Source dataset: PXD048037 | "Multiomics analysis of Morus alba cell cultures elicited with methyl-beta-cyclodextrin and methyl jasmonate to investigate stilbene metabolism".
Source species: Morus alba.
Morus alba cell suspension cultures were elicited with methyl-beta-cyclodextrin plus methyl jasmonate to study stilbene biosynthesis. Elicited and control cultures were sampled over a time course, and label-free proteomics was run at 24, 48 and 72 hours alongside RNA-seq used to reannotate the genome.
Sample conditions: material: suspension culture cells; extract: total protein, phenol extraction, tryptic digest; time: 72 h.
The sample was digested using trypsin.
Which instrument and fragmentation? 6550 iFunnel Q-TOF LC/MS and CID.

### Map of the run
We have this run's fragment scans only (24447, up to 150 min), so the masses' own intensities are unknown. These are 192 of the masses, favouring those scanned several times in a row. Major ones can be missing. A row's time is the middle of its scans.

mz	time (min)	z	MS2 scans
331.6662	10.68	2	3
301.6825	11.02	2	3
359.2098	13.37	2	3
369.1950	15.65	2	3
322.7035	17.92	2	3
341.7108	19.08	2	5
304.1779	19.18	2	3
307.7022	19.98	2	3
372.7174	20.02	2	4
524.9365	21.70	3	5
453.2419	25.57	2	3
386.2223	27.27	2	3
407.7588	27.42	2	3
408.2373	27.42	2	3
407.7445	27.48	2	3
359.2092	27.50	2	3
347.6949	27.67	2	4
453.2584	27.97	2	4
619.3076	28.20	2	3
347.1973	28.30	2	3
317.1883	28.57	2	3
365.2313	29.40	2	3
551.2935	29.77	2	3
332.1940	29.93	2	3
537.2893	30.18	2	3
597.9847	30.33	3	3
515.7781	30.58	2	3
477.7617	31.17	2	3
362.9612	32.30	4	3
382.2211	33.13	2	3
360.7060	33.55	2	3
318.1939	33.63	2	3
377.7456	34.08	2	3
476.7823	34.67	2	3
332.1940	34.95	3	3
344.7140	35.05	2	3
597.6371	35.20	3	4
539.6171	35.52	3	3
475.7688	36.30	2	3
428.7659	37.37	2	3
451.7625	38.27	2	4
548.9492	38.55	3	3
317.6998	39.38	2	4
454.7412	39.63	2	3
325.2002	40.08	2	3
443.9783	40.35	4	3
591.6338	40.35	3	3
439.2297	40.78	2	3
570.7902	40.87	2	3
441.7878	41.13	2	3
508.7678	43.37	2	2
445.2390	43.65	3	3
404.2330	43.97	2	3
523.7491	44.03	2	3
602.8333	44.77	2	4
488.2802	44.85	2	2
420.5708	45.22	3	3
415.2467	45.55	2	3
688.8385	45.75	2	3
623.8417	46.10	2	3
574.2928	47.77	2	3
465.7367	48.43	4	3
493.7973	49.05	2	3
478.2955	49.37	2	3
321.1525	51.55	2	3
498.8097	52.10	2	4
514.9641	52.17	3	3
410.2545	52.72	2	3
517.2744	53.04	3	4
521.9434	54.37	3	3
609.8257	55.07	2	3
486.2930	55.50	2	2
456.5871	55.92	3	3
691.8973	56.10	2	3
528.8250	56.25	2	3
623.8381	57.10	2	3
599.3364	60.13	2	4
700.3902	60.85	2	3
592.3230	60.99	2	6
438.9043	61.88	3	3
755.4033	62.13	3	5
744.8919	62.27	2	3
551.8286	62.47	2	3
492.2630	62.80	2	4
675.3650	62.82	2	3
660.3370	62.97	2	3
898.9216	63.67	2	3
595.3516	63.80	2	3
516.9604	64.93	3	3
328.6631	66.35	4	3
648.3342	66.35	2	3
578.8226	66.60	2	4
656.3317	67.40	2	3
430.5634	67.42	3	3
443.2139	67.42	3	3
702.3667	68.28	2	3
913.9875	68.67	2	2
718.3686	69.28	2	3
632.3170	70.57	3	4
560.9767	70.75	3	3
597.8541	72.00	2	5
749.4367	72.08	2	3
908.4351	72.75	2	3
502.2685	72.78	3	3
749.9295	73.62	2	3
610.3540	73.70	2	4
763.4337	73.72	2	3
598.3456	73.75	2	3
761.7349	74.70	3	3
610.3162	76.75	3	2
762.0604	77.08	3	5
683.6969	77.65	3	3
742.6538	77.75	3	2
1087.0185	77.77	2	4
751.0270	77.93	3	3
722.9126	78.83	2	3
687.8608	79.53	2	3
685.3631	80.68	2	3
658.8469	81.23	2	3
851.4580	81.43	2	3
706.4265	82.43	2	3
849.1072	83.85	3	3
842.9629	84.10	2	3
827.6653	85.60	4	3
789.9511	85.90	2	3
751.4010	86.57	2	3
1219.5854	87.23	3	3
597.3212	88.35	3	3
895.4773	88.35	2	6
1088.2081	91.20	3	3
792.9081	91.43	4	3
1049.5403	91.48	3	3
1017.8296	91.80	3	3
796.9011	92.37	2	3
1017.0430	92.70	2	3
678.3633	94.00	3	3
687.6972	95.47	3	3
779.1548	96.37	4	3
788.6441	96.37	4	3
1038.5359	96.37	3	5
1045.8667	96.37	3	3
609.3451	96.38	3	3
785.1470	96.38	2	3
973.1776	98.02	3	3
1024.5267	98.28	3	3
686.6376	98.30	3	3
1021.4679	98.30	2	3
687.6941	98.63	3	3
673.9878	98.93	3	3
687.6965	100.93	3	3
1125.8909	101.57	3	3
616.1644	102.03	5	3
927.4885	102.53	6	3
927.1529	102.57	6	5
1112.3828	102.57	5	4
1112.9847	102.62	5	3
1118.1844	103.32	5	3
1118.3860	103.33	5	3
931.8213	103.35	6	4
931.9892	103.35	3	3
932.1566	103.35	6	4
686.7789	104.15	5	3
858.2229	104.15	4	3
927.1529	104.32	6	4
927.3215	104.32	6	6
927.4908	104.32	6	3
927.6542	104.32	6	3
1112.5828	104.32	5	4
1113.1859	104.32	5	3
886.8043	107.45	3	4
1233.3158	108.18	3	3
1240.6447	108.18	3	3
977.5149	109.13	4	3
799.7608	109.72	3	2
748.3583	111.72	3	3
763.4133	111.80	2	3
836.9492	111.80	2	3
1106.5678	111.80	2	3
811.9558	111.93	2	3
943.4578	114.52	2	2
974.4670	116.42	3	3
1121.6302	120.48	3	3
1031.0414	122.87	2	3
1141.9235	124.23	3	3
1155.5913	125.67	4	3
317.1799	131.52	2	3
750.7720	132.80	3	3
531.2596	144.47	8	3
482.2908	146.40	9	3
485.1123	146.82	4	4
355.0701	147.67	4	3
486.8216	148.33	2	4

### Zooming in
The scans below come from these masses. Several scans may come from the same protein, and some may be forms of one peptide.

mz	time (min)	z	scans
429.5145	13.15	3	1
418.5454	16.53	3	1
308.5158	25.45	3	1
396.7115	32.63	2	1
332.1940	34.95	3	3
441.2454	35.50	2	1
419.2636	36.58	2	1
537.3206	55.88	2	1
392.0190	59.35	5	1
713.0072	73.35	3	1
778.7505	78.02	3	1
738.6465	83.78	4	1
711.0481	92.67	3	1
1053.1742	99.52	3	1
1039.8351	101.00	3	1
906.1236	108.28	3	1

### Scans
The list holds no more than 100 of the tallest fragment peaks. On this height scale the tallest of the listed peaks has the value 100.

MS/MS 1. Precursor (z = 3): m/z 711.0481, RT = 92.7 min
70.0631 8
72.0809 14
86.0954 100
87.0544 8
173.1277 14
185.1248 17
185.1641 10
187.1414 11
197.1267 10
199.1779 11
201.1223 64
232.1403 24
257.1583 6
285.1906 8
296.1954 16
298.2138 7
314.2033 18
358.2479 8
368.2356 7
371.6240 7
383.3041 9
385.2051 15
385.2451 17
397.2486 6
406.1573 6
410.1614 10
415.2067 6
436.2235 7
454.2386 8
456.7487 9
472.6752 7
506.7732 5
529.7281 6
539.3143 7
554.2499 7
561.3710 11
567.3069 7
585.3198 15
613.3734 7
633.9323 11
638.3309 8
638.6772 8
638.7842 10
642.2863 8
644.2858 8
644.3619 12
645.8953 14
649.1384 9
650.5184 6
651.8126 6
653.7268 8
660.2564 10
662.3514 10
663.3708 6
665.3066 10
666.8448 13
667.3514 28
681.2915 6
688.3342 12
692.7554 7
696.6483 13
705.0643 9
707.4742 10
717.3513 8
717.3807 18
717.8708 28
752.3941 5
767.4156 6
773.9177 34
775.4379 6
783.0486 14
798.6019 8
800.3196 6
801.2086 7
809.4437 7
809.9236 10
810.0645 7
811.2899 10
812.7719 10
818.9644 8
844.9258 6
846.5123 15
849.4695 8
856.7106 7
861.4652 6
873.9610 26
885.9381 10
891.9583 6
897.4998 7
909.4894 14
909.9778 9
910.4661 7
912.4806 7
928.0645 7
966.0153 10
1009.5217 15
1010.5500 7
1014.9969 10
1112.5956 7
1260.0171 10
Plausible peptides:
1. ISLAEALTGYTVHLTTLDGR: very strong
Peak annotations: immonium V = 72.0809, immonium L/I = 86.0954, a2 = 173.1277, b2 = 201.1223, y2 = 232.1403, b3-18 = 296.1954, b3 = 314.2033, int. LAEA = 385.2051, b4 = 385.2451, y8^2+ = 456.7487, b6-18 = 567.3069, b6 = 585.3198, y11^2+ = 638.3309, y6 = 662.3514, y12^2+ = 666.8448, y13^2+ = 717.3807, y14^2+ = 773.9177, y7 = 775.4379, y15^2+ = 809.4437, y16^2+ = 873.9610, y17^2+ = 909.4894, y8 = 912.4806, y18^2+ = 966.0153, y19^2+ = 1009.5217, y10 = 1112.5956

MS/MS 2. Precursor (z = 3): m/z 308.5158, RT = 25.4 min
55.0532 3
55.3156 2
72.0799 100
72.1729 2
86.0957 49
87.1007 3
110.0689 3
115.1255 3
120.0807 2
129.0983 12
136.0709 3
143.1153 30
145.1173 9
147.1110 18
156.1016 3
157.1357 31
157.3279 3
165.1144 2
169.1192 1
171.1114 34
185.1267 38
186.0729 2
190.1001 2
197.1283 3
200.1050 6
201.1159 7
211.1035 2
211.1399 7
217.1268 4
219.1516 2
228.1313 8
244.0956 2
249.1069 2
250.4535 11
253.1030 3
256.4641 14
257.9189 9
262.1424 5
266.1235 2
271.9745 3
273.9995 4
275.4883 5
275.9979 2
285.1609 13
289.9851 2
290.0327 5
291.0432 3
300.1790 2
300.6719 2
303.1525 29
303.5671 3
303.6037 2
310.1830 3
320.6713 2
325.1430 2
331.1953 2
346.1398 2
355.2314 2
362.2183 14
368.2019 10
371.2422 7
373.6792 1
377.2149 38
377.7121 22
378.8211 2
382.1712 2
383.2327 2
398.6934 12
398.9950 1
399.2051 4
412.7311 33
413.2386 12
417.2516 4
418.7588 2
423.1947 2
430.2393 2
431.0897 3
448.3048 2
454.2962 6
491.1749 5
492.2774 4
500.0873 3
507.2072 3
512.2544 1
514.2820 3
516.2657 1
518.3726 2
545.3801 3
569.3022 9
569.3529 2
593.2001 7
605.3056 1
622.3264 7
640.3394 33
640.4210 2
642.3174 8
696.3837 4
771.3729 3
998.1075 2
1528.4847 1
Plausible peptides:
1. VALAGLHDK: very strong
Peak annotations: immonium V = 72.0799, immonium L/I = 86.0957, immonium L/I isotope = 87.1007, immonium H = 110.0689, a2 = 143.1153, y1 = 147.1110, b2 = 171.1114, int. AL = 185.1267, y3^2+ = 200.1050, y2 = 262.1424, y5^2+ = 285.1609, y6^2+ = 320.6713, b4 = 355.2314, y7^2+ = 377.2149, y3-17 = 382.1712, y3 = 399.2051, y8^2+ = 412.7311, int. GLHD = 423.1947, y5 = 569.3022, y6-18 = 622.3264, y6 = 640.3394

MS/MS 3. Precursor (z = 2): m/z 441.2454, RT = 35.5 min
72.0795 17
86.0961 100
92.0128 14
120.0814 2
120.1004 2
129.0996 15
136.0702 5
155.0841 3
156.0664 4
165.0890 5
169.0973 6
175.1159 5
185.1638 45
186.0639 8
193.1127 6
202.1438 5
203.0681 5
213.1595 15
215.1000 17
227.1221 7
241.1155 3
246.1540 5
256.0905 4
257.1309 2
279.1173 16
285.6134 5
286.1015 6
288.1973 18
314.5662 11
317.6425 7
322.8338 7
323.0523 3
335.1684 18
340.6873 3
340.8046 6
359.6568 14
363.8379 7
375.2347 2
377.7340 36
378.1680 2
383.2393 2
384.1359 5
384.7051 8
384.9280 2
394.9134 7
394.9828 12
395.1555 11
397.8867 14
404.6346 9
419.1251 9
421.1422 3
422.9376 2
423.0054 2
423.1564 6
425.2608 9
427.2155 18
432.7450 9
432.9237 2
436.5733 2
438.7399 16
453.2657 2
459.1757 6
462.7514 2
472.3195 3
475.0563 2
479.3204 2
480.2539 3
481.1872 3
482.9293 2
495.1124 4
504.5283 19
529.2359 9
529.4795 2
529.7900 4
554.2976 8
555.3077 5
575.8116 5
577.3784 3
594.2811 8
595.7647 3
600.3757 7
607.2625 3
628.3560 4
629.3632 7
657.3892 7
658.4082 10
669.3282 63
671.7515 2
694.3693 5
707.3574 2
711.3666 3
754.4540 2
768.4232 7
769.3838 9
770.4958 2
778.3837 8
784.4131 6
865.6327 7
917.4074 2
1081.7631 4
Plausible peptides:
1. IVDEHLR: very strong
Peak annotations: immonium V = 72.0795, immonium L/I = 86.0961, y1 = 175.1159, a2 = 185.1638, b2 = 213.1595, y2 = 288.1973, y5^2+ = 335.1684, y6^2+ = 384.7051, y3 = 425.2608, y4 = 554.2976, b5 = 594.2811, y5 = 669.3282

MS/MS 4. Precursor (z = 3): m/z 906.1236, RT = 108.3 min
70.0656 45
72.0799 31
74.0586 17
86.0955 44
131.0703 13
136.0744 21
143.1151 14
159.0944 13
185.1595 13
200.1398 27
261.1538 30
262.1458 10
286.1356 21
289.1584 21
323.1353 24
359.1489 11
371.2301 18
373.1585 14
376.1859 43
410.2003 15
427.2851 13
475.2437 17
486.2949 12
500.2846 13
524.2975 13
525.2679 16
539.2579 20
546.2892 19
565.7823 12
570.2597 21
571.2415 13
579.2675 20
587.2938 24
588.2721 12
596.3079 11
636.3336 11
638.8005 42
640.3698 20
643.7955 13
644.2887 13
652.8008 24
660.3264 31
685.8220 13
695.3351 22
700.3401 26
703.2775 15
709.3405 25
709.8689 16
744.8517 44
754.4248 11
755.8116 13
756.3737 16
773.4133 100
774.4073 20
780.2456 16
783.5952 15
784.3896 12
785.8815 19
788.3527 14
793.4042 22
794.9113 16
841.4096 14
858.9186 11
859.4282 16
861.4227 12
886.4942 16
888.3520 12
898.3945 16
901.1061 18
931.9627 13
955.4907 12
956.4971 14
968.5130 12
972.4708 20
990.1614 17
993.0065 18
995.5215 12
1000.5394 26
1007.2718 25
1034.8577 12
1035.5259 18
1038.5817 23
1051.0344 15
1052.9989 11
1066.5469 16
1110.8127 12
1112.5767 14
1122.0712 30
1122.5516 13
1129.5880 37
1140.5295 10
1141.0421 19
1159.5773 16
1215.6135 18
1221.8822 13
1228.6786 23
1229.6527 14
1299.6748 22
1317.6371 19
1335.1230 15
Plausible peptides:
1. VADLGC(+57.02)ATGPNTFLAVENIINAVDNK: very strong
Peak annotations: immonium P = 70.0656, immonium V = 72.0799, y1^2+ = 74.0586, immonium L/I = 86.0955, a2 = 143.1151, y2 = 261.1538, b3 = 286.1356, y3-17 = 359.1489, y3 = 376.1859, y4 = 475.2437, y5 = 546.2892, y6 = 660.3264, y7-17 = 756.3737, y7 = 773.4133, b8 = 788.3527, y8 = 886.4942, y18-17^2+ = 956.4971, y9 = 1000.5394, y20^2+ = 1051.0344, y10-17 = 1112.5767, y21-18^2+ = 1122.0712, y21-17^2+ = 1122.5516, y10 = 1129.5880, y22^2+ = 1159.5773, y12 = 1299.6748

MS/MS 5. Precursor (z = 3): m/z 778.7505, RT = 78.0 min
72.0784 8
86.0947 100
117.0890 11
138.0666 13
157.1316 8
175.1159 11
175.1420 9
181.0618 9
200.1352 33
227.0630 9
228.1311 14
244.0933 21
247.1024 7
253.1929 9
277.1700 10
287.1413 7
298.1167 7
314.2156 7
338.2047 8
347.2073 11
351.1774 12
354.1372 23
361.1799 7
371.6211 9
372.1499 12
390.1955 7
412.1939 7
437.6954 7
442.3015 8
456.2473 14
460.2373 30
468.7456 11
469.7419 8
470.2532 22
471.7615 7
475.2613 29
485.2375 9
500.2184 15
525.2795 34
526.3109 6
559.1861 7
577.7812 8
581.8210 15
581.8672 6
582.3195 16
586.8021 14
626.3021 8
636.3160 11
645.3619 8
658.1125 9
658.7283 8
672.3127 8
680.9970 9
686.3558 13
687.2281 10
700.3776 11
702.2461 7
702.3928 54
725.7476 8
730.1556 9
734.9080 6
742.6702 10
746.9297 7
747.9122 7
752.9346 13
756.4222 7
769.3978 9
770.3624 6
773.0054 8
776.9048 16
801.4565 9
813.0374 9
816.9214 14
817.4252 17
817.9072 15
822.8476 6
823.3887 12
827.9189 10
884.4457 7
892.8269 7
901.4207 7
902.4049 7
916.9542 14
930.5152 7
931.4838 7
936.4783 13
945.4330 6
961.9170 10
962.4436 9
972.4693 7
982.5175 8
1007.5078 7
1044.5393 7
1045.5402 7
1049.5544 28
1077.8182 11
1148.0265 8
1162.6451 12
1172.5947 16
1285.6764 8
Plausible peptides:
1. HTDPGTITLLLQDQVGGLQATR: very strong
Peak annotations: immonium V = 72.0784, immonium L/I = 86.0947, y1 = 175.1159, int. GGL = 228.1311, y3 = 347.2073, b3 = 354.1372, int. QDQ = 372.1499, b8^2+ = 412.1939, y9-18^2+ = 456.2473, b9^2+ = 468.7456, y4 = 475.2613, b10^2+ = 525.2795, b11^2+ = 581.8210, b11^2+ isotope = 582.3195, y11^2+ = 586.8021, y6 = 645.3619, y7 = 702.3928, y14-17^2+ = 747.9122, y14^2+ = 756.4222, y8 = 801.4565, b15^2+ = 816.9214, b15^2+ isotope = 817.4252, b8 = 823.3887, b18^2+ = 930.5152, b9 = 936.4783, y10 = 1044.5393, y10 isotope = 1045.5402, b10 = 1049.5544, b11 = 1162.6451, y11 = 1172.5947, y12 = 1285.6764

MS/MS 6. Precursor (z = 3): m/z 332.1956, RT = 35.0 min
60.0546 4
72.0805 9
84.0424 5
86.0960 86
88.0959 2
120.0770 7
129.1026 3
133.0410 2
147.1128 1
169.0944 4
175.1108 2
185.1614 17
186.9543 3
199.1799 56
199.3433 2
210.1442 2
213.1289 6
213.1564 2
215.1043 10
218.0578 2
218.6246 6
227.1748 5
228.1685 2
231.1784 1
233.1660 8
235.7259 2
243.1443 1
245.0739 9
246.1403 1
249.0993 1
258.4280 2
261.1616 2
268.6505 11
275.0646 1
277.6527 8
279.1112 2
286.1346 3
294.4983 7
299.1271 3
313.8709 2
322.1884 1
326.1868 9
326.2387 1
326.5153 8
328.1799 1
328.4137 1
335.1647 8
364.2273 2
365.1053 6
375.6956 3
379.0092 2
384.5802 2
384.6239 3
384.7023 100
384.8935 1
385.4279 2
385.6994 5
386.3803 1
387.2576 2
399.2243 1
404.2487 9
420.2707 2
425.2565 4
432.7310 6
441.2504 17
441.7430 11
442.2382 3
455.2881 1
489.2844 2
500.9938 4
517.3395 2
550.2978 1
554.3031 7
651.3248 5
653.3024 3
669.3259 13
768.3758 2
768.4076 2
Against scan 3, the neutral mass is about 113.09 Da heavier. The peaks in common include scan 3's y3, y4, y5, y5^2+ and y6^2+.
Plausible peptides:
1. LIVDEHLR: very strong
Peak annotations: immonium V = 72.0805, immonium E-18 = 84.0424, immonium L/I = 86.0960, a2 = 199.1799, int. IV = 213.1564, b2 = 227.1748, int. DE = 245.0739, y4-18^2+ = 268.6505, y4^2+ = 277.6527, y7^3+ = 294.4983, prec-18^3+ = 326.1868, b3 = 326.2387, prec-17^3+ = 326.5153, y5^2+ = 335.1647, y6-18^2+ = 375.6956, y6^2+ = 384.7023, y3 = 425.2565, y7-17^2+ = 432.7310, y7^2+ = 441.2504, y4 = 554.3031, y5-18 = 651.3248, y5 = 669.3259, y6 = 768.4076

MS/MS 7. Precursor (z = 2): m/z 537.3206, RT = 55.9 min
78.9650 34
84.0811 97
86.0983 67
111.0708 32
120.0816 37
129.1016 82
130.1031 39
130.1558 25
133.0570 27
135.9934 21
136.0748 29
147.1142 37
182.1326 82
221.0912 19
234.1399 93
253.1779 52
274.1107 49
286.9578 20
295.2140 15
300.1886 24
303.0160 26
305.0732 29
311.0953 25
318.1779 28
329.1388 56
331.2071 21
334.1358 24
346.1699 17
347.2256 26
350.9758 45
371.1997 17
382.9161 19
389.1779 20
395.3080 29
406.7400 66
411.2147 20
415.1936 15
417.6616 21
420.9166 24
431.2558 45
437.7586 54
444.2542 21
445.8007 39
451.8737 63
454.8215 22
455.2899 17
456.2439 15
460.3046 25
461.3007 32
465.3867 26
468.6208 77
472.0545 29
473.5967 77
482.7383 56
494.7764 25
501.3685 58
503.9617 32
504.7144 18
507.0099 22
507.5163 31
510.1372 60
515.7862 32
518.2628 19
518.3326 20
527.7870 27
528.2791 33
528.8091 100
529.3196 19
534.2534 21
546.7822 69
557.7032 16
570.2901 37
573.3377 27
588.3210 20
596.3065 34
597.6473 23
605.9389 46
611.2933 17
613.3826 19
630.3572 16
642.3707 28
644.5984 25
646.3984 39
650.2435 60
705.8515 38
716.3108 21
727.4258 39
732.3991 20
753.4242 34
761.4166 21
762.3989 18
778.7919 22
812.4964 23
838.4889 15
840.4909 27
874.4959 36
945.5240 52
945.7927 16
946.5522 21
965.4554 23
Plausible peptides:
1. KALN(+0.98)WLISK: strong
Peak annotations: immonium K-17 = 84.0811, immonium L/I = 86.0983, y1-18 = 129.1016, y1 = 147.1142, y2 = 234.1399, b3-18 = 295.2140, y3 = 347.2256, b4-17 = 411.2147, y7^2+ = 437.7586, y4 = 460.3046, prec-17^2+ = 528.8091, b5-18 = 596.3065, y5 = 646.3984, b6 = 727.4258, y6 = 761.4166, a7 = 812.4964, b7 = 840.4909, y7 = 874.4959, y8 = 945.5240

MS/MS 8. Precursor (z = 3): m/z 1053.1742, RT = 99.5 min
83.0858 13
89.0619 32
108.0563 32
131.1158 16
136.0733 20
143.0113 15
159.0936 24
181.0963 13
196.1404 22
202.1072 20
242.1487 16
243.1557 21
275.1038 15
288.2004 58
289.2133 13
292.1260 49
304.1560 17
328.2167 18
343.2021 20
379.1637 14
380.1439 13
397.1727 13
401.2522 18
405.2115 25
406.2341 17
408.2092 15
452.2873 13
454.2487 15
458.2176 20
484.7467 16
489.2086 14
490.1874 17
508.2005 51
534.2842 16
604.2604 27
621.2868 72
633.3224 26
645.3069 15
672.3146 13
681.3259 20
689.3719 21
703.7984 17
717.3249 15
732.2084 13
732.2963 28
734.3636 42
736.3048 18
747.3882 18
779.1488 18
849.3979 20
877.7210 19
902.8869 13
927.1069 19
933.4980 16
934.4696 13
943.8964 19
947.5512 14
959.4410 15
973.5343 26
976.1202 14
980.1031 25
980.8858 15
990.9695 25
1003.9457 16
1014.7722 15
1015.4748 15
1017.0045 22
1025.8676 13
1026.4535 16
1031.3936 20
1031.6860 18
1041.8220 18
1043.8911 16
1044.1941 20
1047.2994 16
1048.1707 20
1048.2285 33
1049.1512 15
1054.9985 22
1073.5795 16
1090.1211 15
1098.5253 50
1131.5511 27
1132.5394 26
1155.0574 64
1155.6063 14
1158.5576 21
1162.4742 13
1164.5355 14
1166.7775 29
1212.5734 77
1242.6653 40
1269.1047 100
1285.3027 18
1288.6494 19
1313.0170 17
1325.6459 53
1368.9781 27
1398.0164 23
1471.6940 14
Plausible peptides:
1. TDYQLIDISEDGFVSLLTDNGNTKDDLR: strong
Peak annotations: immonium Y = 136.0733, y2 = 288.2004, b3 = 380.1439, int. YQL = 405.2115, b4-18 = 490.1874, b4 = 508.2005, b5-17 = 604.2604, b5 = 621.2868, y12-18^2+ = 672.3146, y12^2+ = 681.3259, b6 = 734.3636, y6 = 747.3882, b7 = 849.3979, y9-17 = 1015.4748, y19^2+ = 1054.9985, y20^2+ = 1098.5253, y21^2+ = 1155.0574, y22^2+ = 1212.5734, y23^2+ = 1269.1047, y24^2+ = 1325.6459

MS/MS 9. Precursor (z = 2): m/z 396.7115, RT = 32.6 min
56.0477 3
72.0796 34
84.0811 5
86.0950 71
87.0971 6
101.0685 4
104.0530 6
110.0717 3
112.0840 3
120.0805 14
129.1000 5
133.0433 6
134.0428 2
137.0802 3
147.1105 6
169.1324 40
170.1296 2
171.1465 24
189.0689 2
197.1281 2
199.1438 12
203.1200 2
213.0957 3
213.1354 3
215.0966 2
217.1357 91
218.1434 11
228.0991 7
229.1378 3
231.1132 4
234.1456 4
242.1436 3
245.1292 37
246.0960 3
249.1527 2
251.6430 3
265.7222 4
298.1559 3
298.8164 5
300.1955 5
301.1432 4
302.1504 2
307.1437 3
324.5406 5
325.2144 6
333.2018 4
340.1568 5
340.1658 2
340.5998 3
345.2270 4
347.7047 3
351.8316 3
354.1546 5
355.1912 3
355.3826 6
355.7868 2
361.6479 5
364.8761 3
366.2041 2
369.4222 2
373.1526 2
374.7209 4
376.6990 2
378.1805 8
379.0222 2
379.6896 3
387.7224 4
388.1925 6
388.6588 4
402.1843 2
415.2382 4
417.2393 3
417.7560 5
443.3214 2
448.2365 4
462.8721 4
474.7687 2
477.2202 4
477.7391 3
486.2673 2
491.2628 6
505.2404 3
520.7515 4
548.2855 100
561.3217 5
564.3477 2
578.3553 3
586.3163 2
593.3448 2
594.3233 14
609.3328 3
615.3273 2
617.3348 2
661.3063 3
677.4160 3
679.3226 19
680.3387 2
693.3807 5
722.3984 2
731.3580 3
Plausible peptides:
1. LMGLAC(+57.02)K: very strong
Peak annotations: immonium K-17 = 84.0811, immonium L/I = 86.0950, immonium L/I isotope = 87.0971, immonium M = 104.0530, y1-18 = 129.1000, immonium C(cam) = 133.0433, y1 = 147.1105, int. MG = 189.0689, a2 = 217.1357, b2 = 245.1292, b3 = 302.1504, y2 = 307.1437, y6^2+ = 340.1658, y3 = 378.1805, prec-17^2+ = 388.1925, b4 = 415.2382, b5 = 486.2673, y4 = 491.2628, y5 = 548.2855, y6 = 679.3226

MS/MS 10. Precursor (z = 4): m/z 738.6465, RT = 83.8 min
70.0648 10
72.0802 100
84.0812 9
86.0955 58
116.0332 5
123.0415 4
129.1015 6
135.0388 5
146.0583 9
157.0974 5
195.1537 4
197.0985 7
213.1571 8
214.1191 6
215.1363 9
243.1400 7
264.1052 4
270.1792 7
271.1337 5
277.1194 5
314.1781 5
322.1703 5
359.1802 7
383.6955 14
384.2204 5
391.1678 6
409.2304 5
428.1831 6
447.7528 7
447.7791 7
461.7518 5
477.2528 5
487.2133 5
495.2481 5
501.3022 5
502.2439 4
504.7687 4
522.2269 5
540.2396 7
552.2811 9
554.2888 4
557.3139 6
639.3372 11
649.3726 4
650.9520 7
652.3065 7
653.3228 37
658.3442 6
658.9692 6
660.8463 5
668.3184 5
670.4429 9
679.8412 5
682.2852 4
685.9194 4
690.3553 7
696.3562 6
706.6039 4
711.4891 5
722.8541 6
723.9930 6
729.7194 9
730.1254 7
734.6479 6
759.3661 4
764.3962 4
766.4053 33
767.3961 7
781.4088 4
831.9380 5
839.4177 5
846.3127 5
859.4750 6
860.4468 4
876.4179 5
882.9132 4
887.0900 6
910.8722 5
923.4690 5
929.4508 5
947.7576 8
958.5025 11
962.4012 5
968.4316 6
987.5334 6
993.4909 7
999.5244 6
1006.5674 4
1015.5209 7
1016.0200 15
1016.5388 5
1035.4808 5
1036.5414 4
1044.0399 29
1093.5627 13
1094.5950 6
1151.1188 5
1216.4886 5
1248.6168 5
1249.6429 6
Plausible peptides: no reliable match

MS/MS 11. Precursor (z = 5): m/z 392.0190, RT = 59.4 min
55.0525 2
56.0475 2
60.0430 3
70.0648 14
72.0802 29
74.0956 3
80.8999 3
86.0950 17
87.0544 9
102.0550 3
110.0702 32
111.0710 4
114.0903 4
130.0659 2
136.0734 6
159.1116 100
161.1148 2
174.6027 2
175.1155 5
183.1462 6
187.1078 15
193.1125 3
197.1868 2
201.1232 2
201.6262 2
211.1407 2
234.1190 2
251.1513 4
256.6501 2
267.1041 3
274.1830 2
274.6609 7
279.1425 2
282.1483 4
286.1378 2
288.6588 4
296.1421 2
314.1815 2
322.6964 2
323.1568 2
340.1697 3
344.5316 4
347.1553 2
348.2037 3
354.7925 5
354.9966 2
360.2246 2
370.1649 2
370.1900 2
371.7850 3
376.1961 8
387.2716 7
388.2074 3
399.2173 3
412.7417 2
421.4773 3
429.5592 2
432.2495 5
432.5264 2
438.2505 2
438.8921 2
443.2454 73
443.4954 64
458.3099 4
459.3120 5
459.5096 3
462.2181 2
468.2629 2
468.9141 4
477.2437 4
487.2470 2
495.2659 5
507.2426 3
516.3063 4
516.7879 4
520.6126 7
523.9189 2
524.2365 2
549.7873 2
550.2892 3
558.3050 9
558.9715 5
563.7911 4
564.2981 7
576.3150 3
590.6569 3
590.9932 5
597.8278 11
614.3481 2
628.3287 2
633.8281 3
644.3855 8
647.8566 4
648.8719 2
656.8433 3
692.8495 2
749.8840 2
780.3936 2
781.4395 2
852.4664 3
Plausible peptides:
1. SVPLHEVYLHHWALVR: very strong
Peak annotations: immonium S = 60.0430, immonium P = 70.0648, immonium V = 72.0802, immonium L/I = 86.0950, immonium E = 102.0550, immonium H = 110.0702, immonium Y = 136.0734, a2 = 159.1116, y1 = 175.1155, b2 = 187.1078, int. LH = 251.1513, y2 = 274.1830, y5-17^2+ = 314.1815, y5^2+ = 322.6964, y8^3+ = 344.5316, int. PLH = 348.2037, y3 = 387.2716, int. LHH = 388.2074, y4 = 458.3099, int. PLHE = 477.2437, y8^2+ = 516.3063, y12^3+ = 520.6126, y13^3+ = 558.3050, int. PLHEV = 576.3150, y14^3+ = 590.6569, y14^3+ isotope = 590.9932, y9^2+ = 597.8278, y5 = 644.3855, b11^2+ = 656.8433, b12^2+ = 749.8840, y6 = 781.4395

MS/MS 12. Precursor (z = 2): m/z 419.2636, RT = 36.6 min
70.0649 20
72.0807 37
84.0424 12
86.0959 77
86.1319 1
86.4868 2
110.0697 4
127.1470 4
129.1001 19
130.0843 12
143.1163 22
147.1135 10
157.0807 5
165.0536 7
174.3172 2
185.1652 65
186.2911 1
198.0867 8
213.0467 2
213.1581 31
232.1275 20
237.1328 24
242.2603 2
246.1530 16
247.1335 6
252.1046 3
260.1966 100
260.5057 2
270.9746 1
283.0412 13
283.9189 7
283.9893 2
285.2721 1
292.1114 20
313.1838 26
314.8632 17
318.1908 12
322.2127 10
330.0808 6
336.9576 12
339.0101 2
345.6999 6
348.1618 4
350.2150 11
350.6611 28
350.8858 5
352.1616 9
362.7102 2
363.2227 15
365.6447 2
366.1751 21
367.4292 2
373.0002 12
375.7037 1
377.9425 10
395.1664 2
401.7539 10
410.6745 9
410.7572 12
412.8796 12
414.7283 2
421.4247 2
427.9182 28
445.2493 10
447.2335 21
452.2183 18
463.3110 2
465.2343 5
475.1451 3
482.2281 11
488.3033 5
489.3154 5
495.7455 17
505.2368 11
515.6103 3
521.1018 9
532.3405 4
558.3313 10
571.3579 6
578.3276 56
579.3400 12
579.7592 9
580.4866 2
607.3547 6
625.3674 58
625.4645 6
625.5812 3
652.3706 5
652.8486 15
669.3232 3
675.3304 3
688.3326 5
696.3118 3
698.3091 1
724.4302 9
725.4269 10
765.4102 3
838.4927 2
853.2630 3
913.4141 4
Plausible peptides:
1. IVHIDLK: very strong
Peak annotations: immonium V = 72.0807, immonium L/I = 86.0959, immonium H = 110.0697, y1-18 = 129.1001, y1-17 = 130.0843, y1 = 147.1135, a2 = 185.1652, b2 = 213.1581, int. VH = 237.1328, y2 = 260.1966, y5^2+ = 313.1838, b3 = 350.2150, int. HID = 366.1751, prec-17^2+ = 410.7572, b4 = 463.3110, y4 = 488.3033, b5 = 578.3276, y5-18 = 607.3547, y5 = 625.3674, y6 = 724.4302

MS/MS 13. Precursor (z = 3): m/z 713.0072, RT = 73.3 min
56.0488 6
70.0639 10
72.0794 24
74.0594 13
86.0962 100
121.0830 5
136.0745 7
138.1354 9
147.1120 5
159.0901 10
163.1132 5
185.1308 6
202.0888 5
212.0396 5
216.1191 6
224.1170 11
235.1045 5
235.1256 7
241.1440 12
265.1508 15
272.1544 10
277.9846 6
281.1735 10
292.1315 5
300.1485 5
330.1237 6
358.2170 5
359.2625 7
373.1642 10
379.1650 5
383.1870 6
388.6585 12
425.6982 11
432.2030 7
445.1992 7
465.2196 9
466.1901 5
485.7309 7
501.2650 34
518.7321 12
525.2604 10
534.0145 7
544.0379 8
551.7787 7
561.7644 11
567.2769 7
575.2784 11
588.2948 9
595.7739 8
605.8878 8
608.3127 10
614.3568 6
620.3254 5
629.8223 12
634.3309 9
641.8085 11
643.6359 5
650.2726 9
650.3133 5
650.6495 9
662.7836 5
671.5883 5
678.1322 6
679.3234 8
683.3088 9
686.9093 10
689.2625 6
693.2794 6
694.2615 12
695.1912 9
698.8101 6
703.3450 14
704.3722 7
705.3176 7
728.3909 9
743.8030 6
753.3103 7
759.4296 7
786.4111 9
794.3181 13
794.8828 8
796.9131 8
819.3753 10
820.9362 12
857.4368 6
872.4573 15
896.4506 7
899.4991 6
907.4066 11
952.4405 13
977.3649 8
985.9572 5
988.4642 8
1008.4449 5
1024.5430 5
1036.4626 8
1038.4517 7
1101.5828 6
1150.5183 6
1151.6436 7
Plausible peptides:
1. RNDC(+57.02)FTIEIMENLPQEK: very strong
Peak annotations: immonium P = 70.0639, y1^2+ = 74.0594, immonium L/I = 86.0962, y1 = 147.1120, b6-18^2+ = 388.6585, b7-18^2+ = 445.1992, y8-18^2+ = 485.7309, y4 = 501.2650, b8^2+ = 518.7321, b9^2+ = 575.2784, y5 = 614.3568, b5 = 693.2794, b11^2+ = 705.3176, y6 = 728.3909, b6 = 794.3181, y7 = 857.4368, b7 = 907.4066, y8 = 988.4642, b8 = 1036.4626, y9 = 1101.5828

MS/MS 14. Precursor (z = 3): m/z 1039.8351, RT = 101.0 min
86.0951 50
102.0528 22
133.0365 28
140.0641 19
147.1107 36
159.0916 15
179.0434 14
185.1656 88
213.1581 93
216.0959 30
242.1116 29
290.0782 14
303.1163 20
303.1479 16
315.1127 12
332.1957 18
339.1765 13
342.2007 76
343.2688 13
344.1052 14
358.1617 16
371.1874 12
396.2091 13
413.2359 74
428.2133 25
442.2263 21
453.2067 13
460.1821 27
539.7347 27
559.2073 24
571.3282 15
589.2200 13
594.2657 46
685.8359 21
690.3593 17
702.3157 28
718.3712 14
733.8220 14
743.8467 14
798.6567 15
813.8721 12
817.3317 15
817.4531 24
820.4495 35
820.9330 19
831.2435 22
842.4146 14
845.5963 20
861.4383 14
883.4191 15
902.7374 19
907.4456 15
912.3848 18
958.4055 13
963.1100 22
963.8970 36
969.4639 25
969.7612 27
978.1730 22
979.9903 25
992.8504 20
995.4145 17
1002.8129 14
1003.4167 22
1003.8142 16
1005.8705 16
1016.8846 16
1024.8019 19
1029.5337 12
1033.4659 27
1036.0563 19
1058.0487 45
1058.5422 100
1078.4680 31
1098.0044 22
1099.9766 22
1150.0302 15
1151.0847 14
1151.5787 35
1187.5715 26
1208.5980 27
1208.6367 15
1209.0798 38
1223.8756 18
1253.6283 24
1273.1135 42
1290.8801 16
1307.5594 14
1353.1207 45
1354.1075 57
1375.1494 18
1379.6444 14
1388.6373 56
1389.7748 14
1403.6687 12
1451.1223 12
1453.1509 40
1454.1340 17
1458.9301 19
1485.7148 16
Plausible peptides:
1. IVEAC(+57.02)EDWGVFQVVDHGVDAALISNMSR: very strong
Peak annotations: immonium L/I = 86.0951, immonium W = 159.0916, a2 = 185.1656, b2 = 213.1581, b3 = 342.2007, b4 = 413.2359, int. QVVD = 442.2263, int. VEAC(+57.02) = 460.1821, y5 = 594.2657, y13^2+ = 685.8359, b6 = 702.3157, b7 = 817.3317, y7 = 820.4495, y16^2+ = 842.4146, y18^2+ = 979.9903, b8 = 1003.4167, y19^2+ = 1029.5337, y20^2+ = 1058.0487, y20^2+ isotope = 1058.5422, y21^2+ = 1151.0847, y21^2+ isotope = 1151.5787, y22^2+ = 1208.5980, b23-18^2+ = 1253.6283, y23^2+ = 1273.1135, y24^2+ = 1353.1207, y25-18^2+ = 1379.6444, y25^2+ = 1388.6373, y26^2+ = 1453.1509, y14 = 1485.7148

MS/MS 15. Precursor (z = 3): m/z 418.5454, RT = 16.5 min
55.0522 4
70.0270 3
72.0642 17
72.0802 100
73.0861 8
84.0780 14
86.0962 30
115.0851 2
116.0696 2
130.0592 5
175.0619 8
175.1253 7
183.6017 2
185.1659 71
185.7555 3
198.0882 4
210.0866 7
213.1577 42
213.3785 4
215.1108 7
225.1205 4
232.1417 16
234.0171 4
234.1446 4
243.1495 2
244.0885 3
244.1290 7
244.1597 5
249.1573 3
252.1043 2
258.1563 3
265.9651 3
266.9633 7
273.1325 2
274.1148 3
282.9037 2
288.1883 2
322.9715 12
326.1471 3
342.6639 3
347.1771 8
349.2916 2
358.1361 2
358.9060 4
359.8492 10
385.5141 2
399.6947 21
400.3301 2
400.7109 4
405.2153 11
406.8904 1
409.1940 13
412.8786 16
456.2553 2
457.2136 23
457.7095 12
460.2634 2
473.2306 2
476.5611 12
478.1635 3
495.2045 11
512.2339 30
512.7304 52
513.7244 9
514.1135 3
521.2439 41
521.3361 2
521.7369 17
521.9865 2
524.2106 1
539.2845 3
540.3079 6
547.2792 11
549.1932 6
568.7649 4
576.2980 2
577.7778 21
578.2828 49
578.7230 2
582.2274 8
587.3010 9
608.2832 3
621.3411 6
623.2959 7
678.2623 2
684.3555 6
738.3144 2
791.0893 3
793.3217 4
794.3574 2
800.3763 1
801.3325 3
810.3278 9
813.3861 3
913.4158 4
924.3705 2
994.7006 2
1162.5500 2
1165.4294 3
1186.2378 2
Plausible peptides:
1. VLQDNHSIDGR: very strong
Peak annotations: immonium V = 72.0802, immonium L/I = 86.0962, a2 = 185.1659, b2 = 213.1577, y2-17 = 215.1108, y2 = 232.1417, int. QDN = 358.1361, y7^2+ = 399.6947, prec-17^3+ = 412.8786, y8^2+ = 457.2136, y9-18^2+ = 512.2339, y9-17^2+ = 512.7304, y9^2+ = 521.2439, y5 = 547.2792, y10-18^2+ = 568.7649, y10^2+ = 577.7778, y6 = 684.3555, y8 = 913.4158

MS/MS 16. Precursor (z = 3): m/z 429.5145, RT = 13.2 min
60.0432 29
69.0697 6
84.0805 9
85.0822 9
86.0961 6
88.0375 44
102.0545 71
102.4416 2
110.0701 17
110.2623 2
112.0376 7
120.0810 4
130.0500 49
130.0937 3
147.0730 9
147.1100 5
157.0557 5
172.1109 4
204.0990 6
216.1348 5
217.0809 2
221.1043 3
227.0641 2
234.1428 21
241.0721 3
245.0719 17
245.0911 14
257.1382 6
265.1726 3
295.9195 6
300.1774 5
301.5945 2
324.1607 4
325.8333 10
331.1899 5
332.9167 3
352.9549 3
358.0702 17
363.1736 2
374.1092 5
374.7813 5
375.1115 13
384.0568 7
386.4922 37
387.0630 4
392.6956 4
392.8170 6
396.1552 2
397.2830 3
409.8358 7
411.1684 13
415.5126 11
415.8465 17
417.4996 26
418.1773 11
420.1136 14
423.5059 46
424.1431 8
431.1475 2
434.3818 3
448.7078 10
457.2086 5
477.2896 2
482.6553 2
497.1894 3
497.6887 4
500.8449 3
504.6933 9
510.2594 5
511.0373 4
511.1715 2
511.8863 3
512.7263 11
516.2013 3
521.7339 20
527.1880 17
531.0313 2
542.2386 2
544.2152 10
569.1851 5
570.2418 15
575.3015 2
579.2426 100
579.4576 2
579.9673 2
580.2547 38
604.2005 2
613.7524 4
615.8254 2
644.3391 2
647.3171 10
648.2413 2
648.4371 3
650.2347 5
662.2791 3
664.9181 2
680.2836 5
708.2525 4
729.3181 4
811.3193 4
Plausible peptides:
1. (+42.01)-SDEEHHFESK: very strong
Peak annotations: immonium S = 60.0432, immonium K-17 = 84.0805, a1 = 102.0545, immonium H = 110.0701, immonium F = 120.0810, b1 = 130.0500, y1 = 147.1100, y2-18 = 216.1348, a2 = 217.0809, b2-18 = 227.0641, y2 = 234.1428, y5^2+ = 324.1607, y6^2+ = 392.6956, prec-18^3+ = 423.5059, y7^2+ = 457.2086, y4 = 510.2594, y8-18^2+ = 512.7263, y8^2+ = 521.7339, y9-18^2+ = 570.2418, y9^2+ = 579.2426, y5 = 647.3171

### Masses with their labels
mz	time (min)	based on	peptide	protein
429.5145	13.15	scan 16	(+42.01)-SDEEHHFESK	Eukaryotic translation initiation factor 5A (W9S3D3)
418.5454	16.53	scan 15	VLQDNHSIDGR	Uncharacterized RNA-binding protein (W9S372)
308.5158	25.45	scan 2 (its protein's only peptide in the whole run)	VALAGLHDK	Enoyl-CoA hydratase 2 (W9RF87) (rests on one peptide)
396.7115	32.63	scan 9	LMGLAC(+57.02)K	F3H
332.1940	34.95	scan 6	LIVDEHLR	Apoptosis-inducing factor-A-like protein (W9QTD4)
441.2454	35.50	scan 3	IVDEHLR	Apoptosis-inducing factor-A-like protein (W9QTD4)
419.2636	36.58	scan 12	IVHIDLK	Pre-mRNA-splicing factor SF2 (W9S4L6)
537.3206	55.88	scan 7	KALN(+0.98)WLISK	Apoptosis-inducing factor-A-like protein (W9QTD4)
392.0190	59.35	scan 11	SVPLHEVYLHHWALVR	Stress up-regulated Nod 19 protein (W9RZ49)
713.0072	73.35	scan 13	RNDC(+57.02)FTIEIMENLPQEK	Putative S-adenosylmethionine-dependent methyltransferase (W9QWN6)
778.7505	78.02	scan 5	HTDPGTITLLLQDQVGGLQATR	F3H
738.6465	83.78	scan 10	not assigned	-
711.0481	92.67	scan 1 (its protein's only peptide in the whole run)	ISLAEALTGYTVHLTTLDGR	DnaJ homolog subfamily B member 13 (W9RHC9) (rests on one peptide)
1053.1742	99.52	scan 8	TDYQLIDISEDGFVSLLTDNGNTKDDLR	Eukaryotic translation initiation factor 5A (W9S3D3)
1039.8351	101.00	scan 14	IVEAC(+57.02)EDWGVFQVVDHGVDAALISNMSR	F3H
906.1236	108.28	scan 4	VADLGC(+57.02)ATGPNTFLAVENIINAVDNK	Putative S-adenosylmethionine-dependent methyltransferase (W9QWN6)

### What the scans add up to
- Scans 3, 6 and 7: 3 peptides of Apoptosis-inducing factor-A-like protein (L484_012596, W9QTD4, Morus notabilis). These scans cover residues 179-187 and 248-255 of its 317 residues.
- Scans 4 and 13: 2 peptides of Putative S-adenosylmethionine-dependent methyltransferase (L484_019320, W9QWN6, Morus notabilis). These scans cover residues 49-74 and 258-274 of its 349 residues.
- Scans 5, 9 and 14: 3 peptides of Naringenin,2-oxoglutarate 3-dioxygenase (F3H, A0A1D8KVT4, Morus alba). These scans cover residues 60-87, 164-170 and 217-238 of its 365 residues.
- Scans 8 and 16: 2 peptides of Eukaryotic translation initiation factor 5A (L484_013212, W9S3D3, Morus notabilis). These scans cover residues 2-11 and 89-116 of its 160 residues.